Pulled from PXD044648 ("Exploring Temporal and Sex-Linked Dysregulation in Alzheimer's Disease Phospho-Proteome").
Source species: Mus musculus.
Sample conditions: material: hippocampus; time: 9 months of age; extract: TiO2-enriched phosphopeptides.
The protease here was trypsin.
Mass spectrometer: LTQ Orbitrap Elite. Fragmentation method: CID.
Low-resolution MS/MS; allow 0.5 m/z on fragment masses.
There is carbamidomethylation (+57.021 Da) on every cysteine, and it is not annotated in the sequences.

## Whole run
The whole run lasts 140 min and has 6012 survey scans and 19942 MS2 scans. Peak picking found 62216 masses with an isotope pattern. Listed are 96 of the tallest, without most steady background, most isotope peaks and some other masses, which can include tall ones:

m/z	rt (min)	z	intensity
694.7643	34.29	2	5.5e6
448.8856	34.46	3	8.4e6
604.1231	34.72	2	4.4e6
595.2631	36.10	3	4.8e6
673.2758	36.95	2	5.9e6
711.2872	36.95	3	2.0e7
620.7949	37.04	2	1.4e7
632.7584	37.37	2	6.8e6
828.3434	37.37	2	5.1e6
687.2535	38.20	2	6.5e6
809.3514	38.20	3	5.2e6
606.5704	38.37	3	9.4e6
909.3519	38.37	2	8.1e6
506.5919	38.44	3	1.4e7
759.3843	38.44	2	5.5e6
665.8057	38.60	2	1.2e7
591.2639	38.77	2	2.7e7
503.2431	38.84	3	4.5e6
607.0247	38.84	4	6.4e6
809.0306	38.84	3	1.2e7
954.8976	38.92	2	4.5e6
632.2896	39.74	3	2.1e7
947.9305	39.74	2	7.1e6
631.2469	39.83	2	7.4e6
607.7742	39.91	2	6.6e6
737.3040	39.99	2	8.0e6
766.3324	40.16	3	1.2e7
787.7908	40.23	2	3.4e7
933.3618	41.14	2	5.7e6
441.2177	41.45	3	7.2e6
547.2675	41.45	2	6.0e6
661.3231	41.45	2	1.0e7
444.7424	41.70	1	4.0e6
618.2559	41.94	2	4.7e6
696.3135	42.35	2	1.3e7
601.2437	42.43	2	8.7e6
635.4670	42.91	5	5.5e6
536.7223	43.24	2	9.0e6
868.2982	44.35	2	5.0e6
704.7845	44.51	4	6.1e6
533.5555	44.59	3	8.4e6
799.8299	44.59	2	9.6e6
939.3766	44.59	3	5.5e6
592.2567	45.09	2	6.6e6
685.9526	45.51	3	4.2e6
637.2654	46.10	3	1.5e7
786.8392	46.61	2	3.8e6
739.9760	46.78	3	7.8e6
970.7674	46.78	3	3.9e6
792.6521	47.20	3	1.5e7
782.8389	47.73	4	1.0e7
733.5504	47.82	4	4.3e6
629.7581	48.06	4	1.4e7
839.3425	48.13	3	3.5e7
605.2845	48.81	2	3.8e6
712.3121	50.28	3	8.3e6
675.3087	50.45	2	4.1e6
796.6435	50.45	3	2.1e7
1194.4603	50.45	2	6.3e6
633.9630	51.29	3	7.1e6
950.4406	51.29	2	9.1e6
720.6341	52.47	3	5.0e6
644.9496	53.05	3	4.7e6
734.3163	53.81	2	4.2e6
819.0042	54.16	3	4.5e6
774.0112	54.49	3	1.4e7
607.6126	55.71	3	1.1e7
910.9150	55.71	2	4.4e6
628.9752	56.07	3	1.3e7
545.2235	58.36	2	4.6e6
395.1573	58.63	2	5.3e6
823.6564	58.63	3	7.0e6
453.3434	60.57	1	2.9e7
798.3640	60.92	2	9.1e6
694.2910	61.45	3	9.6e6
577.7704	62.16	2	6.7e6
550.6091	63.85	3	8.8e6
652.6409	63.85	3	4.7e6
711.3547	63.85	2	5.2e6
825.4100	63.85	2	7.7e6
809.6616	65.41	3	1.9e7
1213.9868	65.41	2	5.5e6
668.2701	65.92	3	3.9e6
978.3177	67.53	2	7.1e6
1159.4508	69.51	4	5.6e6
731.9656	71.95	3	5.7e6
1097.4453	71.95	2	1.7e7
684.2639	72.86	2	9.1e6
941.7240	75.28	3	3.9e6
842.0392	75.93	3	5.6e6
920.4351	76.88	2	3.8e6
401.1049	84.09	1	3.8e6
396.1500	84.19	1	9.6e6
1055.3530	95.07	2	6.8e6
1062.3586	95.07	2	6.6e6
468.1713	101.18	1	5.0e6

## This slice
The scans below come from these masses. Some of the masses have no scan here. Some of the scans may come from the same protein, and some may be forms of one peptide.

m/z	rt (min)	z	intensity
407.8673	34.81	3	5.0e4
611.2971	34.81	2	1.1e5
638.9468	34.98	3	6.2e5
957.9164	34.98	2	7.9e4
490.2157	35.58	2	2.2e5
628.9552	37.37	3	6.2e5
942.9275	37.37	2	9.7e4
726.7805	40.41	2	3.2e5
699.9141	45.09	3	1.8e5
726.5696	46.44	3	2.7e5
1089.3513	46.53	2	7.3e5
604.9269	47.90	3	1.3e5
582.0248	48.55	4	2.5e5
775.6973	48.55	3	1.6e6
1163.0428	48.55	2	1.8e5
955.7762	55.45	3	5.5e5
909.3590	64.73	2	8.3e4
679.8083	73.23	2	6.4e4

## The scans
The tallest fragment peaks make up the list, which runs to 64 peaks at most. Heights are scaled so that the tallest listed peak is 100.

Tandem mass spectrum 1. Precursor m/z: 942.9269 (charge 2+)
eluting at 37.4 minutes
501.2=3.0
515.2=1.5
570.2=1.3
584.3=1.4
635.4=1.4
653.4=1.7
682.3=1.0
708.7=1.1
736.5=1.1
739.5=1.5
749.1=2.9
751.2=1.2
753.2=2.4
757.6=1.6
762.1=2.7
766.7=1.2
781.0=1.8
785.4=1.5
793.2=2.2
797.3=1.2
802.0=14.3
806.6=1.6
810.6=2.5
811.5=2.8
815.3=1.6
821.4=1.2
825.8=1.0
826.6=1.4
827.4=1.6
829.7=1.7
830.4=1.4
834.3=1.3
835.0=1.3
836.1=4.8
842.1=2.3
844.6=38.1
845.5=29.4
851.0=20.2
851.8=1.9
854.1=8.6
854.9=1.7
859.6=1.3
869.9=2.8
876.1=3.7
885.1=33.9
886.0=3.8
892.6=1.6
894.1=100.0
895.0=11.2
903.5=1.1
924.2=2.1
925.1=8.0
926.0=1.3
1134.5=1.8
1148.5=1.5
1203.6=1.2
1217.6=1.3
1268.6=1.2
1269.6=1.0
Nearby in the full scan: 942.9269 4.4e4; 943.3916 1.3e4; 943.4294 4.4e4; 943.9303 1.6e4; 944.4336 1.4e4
Peptide call: SPAEAKS[Phospho]PAAVKS[Phospho]PGEAK
Confidence: confident, 98%
Source protein: Neurofilament heavy polypeptide (Nefh, P19246)
Fragment annotation:
mz,ion
501.2,y5
851.0,y16++
869.9,b17++
802.0,y16-H3PO4++
842.1,y16-H2O++
653.4,b7-H3PO4
821.4,b9-H3PO4
894.1,p-H3PO4++

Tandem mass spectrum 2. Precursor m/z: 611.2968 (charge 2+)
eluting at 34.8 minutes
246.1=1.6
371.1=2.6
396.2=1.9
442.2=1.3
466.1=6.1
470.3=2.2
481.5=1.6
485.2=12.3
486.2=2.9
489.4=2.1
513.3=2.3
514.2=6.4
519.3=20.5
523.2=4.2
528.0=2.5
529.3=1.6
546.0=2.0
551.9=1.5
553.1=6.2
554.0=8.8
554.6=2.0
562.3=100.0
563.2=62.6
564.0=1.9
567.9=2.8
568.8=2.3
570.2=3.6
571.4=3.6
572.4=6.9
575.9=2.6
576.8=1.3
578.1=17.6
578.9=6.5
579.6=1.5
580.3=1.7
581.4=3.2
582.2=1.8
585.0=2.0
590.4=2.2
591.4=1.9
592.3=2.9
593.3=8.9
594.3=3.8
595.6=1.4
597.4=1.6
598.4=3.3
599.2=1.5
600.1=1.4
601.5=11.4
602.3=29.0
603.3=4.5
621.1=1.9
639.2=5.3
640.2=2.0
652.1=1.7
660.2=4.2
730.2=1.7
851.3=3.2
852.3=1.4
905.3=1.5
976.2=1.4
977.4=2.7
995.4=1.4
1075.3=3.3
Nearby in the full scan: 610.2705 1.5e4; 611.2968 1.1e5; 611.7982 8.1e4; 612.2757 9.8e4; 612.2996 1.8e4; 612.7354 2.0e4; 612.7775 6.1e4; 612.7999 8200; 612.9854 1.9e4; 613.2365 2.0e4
Peptide call: SPGEAKS[Phospho]PAAVK
Confidence: confident, 99%
Source protein: Neurofilament heavy polypeptide (Nefh, P19246)
Fragment annotation:
mz,ion
485.2,y5
851.3,y8 +AKS[Phospho]
519.3,y10++ +GE
567.9,y11++ +P
570.2,b6
1075.3,b11
554.0,y6-H3PO4
470.3,y10-H3PO4++
553.1,b6-NH3
639.2,b7-H3PO4
977.4,b11-H3PO4
562.3,p-H3PO4++
602.3,p-H2O++
486.2,y5 M+1
640.2,b7-H3PO4 M+1
852.3,y8 M+1

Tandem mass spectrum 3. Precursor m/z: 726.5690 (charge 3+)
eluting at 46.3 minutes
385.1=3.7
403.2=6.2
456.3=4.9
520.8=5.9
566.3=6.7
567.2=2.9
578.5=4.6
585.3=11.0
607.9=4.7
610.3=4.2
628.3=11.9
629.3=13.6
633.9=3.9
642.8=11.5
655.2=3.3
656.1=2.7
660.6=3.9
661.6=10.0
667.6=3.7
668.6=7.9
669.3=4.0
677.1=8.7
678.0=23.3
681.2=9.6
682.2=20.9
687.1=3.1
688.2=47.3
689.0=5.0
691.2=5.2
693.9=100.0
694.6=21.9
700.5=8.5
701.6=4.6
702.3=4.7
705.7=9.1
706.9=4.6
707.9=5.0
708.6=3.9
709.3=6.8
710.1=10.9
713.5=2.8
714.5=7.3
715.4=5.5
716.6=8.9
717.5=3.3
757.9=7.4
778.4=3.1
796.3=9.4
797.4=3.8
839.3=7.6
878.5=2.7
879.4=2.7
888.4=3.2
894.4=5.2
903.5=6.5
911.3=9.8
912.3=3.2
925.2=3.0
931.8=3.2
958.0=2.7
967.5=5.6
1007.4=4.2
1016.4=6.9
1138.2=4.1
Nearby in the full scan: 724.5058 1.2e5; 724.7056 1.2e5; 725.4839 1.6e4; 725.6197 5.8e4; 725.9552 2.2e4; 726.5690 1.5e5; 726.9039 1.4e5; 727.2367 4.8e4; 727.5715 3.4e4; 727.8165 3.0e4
Peptide call: SLDS[Phospho]DES[Phospho]EDEDDDYQQK
Confidence: tentative, 60%
Could also be: S[Phospho]LDSDES[Phospho]EDEDDDYQQK, doubtful, 35%; S[Phospho]LDS[Phospho]DESEDEDDDYQQK, doubtful, 5%
The peaks do not settle the modification site.
Source protein: 28 kDa heat- and acid-stable phosphoprotein (Pdap1, Q3UHX2)
Fragment annotation (top candidate):
mz,ion
403.2,y3 +QQK
566.3,y4 +Y
681.2,y5 +D
796.3,y6 +D
911.3,y7 +D
931.8,y14++
1138.2,b9
677.1,y11-H3PO4++
629.3,b6-H3PO4
925.2,b8-H3PO4
585.3,b10-H3PO4++
700.5,b12-H3PO4++
642.8,y10++ or b11-H3PO4++
693.9,p-H3PO4+++
567.2,y4 M+1
797.4,y6 M+1
912.3,y7 M+1

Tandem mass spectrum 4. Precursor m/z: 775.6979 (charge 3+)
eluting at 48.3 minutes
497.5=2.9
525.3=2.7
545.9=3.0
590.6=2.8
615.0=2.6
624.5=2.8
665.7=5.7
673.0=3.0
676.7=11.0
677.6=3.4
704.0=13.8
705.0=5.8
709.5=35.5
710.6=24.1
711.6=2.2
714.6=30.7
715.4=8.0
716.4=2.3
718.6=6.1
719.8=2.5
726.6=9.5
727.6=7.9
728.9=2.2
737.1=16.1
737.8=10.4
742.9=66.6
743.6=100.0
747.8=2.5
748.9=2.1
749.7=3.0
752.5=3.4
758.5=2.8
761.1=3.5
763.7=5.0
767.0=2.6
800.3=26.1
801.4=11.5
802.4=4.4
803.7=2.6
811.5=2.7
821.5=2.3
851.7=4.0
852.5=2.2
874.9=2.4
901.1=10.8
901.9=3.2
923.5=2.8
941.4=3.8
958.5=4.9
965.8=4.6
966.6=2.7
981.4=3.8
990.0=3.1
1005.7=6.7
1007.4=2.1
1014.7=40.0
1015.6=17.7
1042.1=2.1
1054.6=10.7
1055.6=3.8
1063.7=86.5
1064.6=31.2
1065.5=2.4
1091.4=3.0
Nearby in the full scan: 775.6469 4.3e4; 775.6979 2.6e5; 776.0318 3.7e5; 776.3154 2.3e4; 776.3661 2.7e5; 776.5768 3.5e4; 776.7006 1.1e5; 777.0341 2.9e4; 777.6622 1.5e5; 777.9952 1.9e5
Peptide call: AKPLDVKS[Phospho]PEAQT[Phospho]PVQEEAK
Confidence: confident, 99%
Source protein: Neurofilament heavy polypeptide (Nefh, P19246)
Fragment annotation:
mz,ion
800.3,y7
981.4,y8 +T[Phospho]
704.0,y12++
901.1,y15++ +VKS[Phospho]
1063.7,y18++ +PLD
709.5,y18+++
525.3,b5
752.5,b7 +VK
821.5,b8-H3PO4
714.6,b13-H3PO4++
1005.7,b18-H3PO4++
1014.7,y18-H3PO4++ or y17++
1054.6,b18++ or y18-H2O++
742.9,p-H3PO4+++
801.4,y7 M+1

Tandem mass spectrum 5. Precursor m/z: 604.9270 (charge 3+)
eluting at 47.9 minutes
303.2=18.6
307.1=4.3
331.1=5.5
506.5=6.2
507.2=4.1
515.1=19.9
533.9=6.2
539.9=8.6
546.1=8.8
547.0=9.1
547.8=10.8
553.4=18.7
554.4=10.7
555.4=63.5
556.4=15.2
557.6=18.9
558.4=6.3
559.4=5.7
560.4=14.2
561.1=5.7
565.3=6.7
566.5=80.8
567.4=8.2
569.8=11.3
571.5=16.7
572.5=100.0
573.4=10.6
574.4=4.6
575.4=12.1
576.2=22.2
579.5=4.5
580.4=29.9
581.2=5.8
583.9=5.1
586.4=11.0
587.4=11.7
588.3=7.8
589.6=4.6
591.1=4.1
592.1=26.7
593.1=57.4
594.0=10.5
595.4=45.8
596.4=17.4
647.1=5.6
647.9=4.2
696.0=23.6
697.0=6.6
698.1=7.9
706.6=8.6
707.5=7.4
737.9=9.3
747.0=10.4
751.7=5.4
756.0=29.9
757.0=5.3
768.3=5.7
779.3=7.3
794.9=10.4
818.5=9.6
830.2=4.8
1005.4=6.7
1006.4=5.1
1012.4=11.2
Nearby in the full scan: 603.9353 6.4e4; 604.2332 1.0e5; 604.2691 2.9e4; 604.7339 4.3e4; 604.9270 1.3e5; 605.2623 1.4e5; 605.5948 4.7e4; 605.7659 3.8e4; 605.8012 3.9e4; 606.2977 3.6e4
Peptide call: GPTS[Phospho]PSTPRIS[Phospho]PGDQR
Confidence: fairly confident, 90%
Source protein: Neural proliferation differentiation and control protein 1 (Npdc1, Q64322)
Fragment annotation:
mz,ion
303.2,y2 +QR
553.4,y9++
696.0,y12++ +PST
779.3,y13++ +S[Phospho]
756.0,b14++
747.0,b14-H2O++

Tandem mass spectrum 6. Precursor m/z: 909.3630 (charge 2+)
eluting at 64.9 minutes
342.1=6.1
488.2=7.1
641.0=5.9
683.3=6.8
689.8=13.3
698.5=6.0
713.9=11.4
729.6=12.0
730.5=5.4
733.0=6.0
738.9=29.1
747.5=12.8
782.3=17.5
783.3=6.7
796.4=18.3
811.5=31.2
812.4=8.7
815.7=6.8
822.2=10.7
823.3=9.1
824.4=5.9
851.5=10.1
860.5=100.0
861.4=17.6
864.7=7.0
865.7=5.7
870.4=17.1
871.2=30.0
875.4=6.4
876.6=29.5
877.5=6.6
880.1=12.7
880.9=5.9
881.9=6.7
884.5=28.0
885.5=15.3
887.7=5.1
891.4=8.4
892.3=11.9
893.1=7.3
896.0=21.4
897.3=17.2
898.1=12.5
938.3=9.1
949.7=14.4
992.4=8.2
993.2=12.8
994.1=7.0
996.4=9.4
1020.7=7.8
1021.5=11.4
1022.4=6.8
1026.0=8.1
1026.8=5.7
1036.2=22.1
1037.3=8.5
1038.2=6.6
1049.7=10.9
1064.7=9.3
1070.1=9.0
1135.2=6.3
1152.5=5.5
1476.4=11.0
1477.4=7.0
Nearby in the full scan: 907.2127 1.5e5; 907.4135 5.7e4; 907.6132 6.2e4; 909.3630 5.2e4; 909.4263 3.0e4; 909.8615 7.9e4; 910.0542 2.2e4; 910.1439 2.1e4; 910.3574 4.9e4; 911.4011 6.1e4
Peptide call: LLDPEDVDVS[Phospho]S[Phospho]PDEK
Confidence: confident, 99%
Source protein: Dystonin (Dst, Q91ZU6)
Fragment annotation:
mz,ion
488.2,y4
822.2,y6 +S[Phospho]S[Phospho]
1036.2,y8 +DV
1135.2,y9 +V
1476.4,y12 +PED
738.9,y12++
796.4,y13++ +D
342.1,b3 +LLD
683.3,b6 +PED
782.3,b7 +V
897.3,b8 +D
996.4,b9 +V
938.3,y8-H3PO4
1152.5,y10-H3PO4
747.5,y13-H3PO4++
860.5,p-H3PO4++
783.3,b7 M+1
898.1,b8 M+1
1477.4,y12 M+1

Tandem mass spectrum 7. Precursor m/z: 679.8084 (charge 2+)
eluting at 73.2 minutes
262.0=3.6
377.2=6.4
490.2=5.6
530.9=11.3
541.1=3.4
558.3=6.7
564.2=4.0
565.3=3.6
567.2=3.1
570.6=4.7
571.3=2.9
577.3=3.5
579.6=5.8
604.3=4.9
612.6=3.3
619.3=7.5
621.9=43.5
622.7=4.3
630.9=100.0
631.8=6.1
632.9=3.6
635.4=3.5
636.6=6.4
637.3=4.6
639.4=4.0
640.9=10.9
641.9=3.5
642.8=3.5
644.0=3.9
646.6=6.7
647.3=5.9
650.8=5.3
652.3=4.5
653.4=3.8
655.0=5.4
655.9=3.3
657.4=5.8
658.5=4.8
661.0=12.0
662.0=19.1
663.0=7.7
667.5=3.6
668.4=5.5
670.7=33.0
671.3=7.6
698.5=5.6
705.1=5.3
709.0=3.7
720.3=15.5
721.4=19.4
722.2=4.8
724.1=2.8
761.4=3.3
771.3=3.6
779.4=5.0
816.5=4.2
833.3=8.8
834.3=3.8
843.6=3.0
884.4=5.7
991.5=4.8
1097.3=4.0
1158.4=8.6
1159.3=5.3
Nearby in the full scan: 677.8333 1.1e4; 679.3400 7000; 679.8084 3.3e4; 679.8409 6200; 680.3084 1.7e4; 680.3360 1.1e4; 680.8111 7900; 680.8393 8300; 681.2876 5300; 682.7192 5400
Peptide call: SLS[Phospho]GTLTELDDK
Confidence: fairly confident, 95%
Source protein: Dystonin (Dst, Q91ZU6)
Fragment annotation:
mz,ion
262.0,y2 +DK
377.2,y3 +D
490.2,y4 +L
619.3,y5 +E
720.3,y6 +T
833.3,y7 +L
991.5,y9 +GT
1158.4,y10 +S[Phospho]
639.4,b6
1097.3,b10
530.9,y10-H3PO4++
541.1,b6-H3PO4
771.3,b8-H3PO4
884.4,b9-H3PO4
630.9,p-H3PO4++
670.7,p-H2O++
834.3,y7 M+1
1159.3,y10 M+1

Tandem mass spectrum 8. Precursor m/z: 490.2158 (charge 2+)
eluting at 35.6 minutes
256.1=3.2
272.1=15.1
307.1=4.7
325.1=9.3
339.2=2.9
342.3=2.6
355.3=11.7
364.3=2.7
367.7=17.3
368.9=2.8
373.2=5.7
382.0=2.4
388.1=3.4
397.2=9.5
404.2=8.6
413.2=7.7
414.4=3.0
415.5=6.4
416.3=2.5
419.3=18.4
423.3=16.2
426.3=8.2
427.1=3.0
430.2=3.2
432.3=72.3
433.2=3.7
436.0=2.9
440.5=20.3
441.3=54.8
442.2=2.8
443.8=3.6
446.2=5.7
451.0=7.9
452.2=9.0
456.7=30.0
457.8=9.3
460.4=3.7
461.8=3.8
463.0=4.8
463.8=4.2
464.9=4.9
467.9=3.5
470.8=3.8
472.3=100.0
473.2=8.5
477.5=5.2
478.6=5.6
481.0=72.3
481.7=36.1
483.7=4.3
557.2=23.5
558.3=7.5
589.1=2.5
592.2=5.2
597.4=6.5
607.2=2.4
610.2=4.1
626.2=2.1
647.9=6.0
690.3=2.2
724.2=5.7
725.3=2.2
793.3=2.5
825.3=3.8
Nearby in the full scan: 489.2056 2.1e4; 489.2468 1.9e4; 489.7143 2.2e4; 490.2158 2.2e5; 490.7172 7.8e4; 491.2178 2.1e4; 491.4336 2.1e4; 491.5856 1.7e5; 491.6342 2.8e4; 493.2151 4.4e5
Peptide call: GPTS[Phospho]PSTPR
Confidence: fairly confident, 95%
Source protein: Neural proliferation differentiation and control protein 1 (Npdc1, Q64322)
Fragment annotation:
mz,ion
272.1,y2 +PR
373.2,y3 +T
557.2,y5 +PS
724.2,y6 +S[Phospho]
825.3,y7 +T
256.1,b3 +GPT
423.3,b4 +S[Phospho]
607.2,b6 +PS
626.2,y6-H3PO4
404.2,y7-H2O++
325.1,b4-H3PO4
589.1,b6-H2O
610.2,b7-H3PO4
690.3,b7-H2O
441.3,p-H3PO4++
481.0,p-H2O++
558.3,y5 M+1
725.3,y6 M+1

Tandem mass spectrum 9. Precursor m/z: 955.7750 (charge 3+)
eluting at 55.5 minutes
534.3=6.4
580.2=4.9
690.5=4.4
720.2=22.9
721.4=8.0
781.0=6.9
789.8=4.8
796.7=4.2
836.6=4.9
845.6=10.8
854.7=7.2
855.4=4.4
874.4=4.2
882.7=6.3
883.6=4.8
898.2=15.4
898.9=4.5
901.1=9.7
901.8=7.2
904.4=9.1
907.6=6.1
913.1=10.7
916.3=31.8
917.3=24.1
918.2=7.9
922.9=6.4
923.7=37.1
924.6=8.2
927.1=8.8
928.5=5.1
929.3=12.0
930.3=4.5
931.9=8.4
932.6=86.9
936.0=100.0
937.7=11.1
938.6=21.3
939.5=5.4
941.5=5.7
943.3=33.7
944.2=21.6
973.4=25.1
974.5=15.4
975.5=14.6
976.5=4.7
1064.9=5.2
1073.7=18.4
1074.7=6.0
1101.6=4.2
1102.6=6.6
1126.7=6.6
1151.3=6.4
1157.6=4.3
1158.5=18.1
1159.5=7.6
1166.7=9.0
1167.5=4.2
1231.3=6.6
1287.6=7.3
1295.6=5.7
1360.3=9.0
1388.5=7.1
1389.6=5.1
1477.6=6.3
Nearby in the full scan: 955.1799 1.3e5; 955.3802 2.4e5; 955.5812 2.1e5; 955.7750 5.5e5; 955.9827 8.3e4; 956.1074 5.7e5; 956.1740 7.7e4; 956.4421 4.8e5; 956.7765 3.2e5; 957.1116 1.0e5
Peptide call: LTVENS[Phospho]PKQETGITEGQGPVGEEEEK
Confidence: leaning, 70%
Could also be: LT[Phospho]VENSPKQETGITEGQGPVGEEEEK, doubtful, 10%; LTVENSPKQET[Phospho]GITEGQGPVGEEEEK, doubtful, 10%
The peaks do not settle the modification site.
Source protein: Density-regulated protein (Denr, Q9CQJ6)
Fragment annotation (top candidate):
mz,ion
534.3,y4
720.2,y6 +GE
916.3,y8 +PV
973.4,y9 +G
1101.6,y10 +Q
1158.5,y11 +G
1287.6,y12 +E
1388.5,y13 +T
1477.6,b13
789.8,b14++ +T
1073.7,b20++
1166.7,b22++ +GE
1231.3,b23++ +E
1295.6,b24++ +E
1360.3,b25++ +E
690.5,b13-H3PO4++
845.6,b15-H2O++ or y23-H2O+++
898.2,b17-H3PO4++ or y8-H2O
721.4,y6 M+1
974.5,y9 M+1
1159.5,y11 M+1
1389.6,y13 M+1

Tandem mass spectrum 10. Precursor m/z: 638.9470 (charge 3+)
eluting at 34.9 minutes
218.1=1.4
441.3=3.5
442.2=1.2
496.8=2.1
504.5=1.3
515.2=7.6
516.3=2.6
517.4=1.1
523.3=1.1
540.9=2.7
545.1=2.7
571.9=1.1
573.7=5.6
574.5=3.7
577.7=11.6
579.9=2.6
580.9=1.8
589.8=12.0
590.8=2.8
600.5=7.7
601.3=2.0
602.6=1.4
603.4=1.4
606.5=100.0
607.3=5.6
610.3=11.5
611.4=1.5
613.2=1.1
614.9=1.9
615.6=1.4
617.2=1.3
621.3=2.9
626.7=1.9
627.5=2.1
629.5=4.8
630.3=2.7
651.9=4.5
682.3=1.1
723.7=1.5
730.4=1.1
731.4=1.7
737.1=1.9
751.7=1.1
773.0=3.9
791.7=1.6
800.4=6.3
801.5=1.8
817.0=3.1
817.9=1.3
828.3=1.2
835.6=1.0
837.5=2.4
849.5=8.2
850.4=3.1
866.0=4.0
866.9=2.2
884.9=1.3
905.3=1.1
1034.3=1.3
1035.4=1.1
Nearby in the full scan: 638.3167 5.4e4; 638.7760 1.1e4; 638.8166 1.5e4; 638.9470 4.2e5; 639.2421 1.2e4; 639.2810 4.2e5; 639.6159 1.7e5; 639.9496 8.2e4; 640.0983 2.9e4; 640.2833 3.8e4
Peptide call: SPGEAKS[Phospho]PAEAKS[Phospho]PAEAK
Confidence: confident, 98%
Source protein: Neurofilament heavy polypeptide (Nefh, P19246)
Fragment annotation:
mz,ion
515.2,y5
441.3,y8++ +AKS[Phospho]
589.8,y11++ +PAE
773.0,y14++ +AKS[Phospho]
837.5,y15++ +E
610.3,y17+++ +PG
849.5,b16++
496.8,y9-H2O++
540.9,y11-H3PO4++
817.0,y16-H3PO4++
651.9,b13-H3PO4++
800.4,b16-H3PO4++
577.7,y16+++ or y17-H3PO4+++
606.5,p-H3PO4+++
516.3,y5 M+1

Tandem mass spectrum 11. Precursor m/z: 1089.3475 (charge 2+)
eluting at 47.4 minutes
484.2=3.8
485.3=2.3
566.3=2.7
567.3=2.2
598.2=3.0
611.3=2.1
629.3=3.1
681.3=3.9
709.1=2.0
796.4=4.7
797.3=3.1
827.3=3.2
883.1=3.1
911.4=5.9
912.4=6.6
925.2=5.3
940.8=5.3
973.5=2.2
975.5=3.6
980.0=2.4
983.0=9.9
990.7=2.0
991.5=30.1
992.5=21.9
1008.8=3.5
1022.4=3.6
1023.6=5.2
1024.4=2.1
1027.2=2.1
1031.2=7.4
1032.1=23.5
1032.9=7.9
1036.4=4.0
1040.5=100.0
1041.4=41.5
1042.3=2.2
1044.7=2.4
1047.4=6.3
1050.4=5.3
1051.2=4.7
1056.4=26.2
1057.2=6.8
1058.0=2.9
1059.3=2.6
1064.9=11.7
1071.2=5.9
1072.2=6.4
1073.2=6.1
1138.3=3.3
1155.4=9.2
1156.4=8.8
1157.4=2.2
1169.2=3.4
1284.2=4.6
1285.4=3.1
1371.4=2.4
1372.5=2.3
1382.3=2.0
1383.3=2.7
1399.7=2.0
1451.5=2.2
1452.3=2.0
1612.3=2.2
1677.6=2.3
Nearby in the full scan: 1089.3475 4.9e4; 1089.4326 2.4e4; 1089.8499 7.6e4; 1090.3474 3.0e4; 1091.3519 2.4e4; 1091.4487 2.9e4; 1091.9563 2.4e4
Peptide call: SLDS[Phospho]DES[Phospho]EDEDDDYQQK
Confidence: tentative, 60%
Could also be: S[Phospho]LDSDES[Phospho]EDEDDDYQQK, doubtful, 35%
The peaks do not settle the modification site.
Source protein: 28 kDa heat- and acid-stable phosphoprotein (Pdap1, Q3UHX2)
Fragment annotation (top candidate):
mz,ion
566.3,y4
681.3,y5 +D
911.4,y7 +DD
1155.4,y9 +DE
1451.5,y11 +S[Phospho]E
598.2,b5
1138.3,b9
1382.3,b11 +ED
1612.3,b13 +DD
1022.4,y8-H2O
629.3,b6-H3PO4
925.2,b8-H3PO4
1452.3,y11 M+1

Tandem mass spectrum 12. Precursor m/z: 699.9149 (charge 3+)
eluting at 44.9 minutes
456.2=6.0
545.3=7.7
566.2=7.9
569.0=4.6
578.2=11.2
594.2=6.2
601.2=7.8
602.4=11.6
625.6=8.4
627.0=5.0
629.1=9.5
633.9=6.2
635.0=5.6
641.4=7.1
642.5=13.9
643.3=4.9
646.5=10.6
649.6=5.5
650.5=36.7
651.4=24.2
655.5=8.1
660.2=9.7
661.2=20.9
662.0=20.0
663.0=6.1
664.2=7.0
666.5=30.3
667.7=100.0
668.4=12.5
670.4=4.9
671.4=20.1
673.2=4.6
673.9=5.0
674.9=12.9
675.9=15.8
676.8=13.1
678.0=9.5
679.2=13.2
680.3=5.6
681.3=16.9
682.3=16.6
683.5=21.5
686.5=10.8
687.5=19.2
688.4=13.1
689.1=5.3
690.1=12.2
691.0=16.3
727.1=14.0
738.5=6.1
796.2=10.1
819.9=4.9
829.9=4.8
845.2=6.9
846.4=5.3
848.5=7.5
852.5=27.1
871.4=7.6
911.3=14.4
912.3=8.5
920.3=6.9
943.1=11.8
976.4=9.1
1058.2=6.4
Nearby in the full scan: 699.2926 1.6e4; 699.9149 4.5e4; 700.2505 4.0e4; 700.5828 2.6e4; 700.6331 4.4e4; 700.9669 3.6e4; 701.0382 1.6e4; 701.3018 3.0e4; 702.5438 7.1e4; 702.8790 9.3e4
Peptide call: S[Phospho]LDSDESEDEDDDYQQK
Confidence: tentative, 55%
Could also be: SLDS[Phospho]DESEDEDDDYQQK, tentative, 40%
The peaks do not settle the modification site.
Source protein: 28 kDa heat- and acid-stable phosphoprotein (Pdap1, Q3UHX2)
Fragment annotation (top candidate):
mz,ion
566.2,y4
681.3,y5 +D
796.2,y6 +D
911.3,y7 +D
578.2,y9++ +DE
686.5,y11++ +SE
727.1,b6
943.1,b8 +SE
1058.2,b9 +D
594.2,b10++ +E
976.4,b16++
664.2,y5-NH3
629.1,b6-H3PO4
845.2,b8-H3PO4
545.3,b10-H3PO4++
660.2,b12-H3PO4++
667.7,p-H3PO4+++

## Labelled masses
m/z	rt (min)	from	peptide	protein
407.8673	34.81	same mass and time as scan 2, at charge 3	SPGEAKS[Phospho]PAAVK	Nefh
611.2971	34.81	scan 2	SPGEAKS[Phospho]PAAVK	Nefh
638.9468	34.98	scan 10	SPGEAKS[Phospho]PAEAKS[Phospho]PAEAK	Nefh
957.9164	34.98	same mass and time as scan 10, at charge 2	SPGEAKS[Phospho]PAEAKS[Phospho]PAEAK	Nefh
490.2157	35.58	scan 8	GPTS[Phospho]PSTPR	Npdc1
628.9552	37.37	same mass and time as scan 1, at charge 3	SPAEAKS[Phospho]PAAVKS[Phospho]PGEAK	Nefh
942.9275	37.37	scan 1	SPAEAKS[Phospho]PAAVKS[Phospho]PGEAK	Nefh
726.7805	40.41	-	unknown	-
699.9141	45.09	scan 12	S[Phospho]LDSDESEDEDDDYQQK (site uncertain)	Pdap1
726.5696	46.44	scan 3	SLDS[Phospho]DES[Phospho]EDEDDDYQQK (site uncertain)	Pdap1
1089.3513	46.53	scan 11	SLDS[Phospho]DES[Phospho]EDEDDDYQQK (site uncertain)	Pdap1
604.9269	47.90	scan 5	GPTS[Phospho]PSTPRIS[Phospho]PGDQR	Npdc1
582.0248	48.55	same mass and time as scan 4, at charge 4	AKPLDVKS[Phospho]PEAQT[Phospho]PVQEEAK	Nefh
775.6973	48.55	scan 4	AKPLDVKS[Phospho]PEAQT[Phospho]PVQEEAK	Nefh
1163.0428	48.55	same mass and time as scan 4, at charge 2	AKPLDVKS[Phospho]PEAQT[Phospho]PVQEEAK	Nefh
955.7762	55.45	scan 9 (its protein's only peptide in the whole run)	LTVENS[Phospho]PKQETGITEGQGPVGEEEEK (site uncertain)	Denr (rests on one peptide)
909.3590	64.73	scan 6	LLDPEDVDVS[Phospho]S[Phospho]PDEK	Dst
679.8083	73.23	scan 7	SLS[Phospho]GTLTELDDK	Dst

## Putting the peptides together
- Scans 1, 2, 4 and 10: 4 peptides of Neurofilament heavy polypeptide (Nefh, P19246). These scans cover residues 715-762 and 827-846 of its 1090 residues.
- Scans 5 and 8: 2 peptides of Neural proliferation differentiation and control protein 1 (Npdc1, Q64322). These scans cover residues 233-248 of its 332 residues.
- Scans 6 and 7: 2 peptides of Dystonin (Dst, Q91ZU6). These scans cover residues 227-241 and 4678-4689 of its 7393 residues.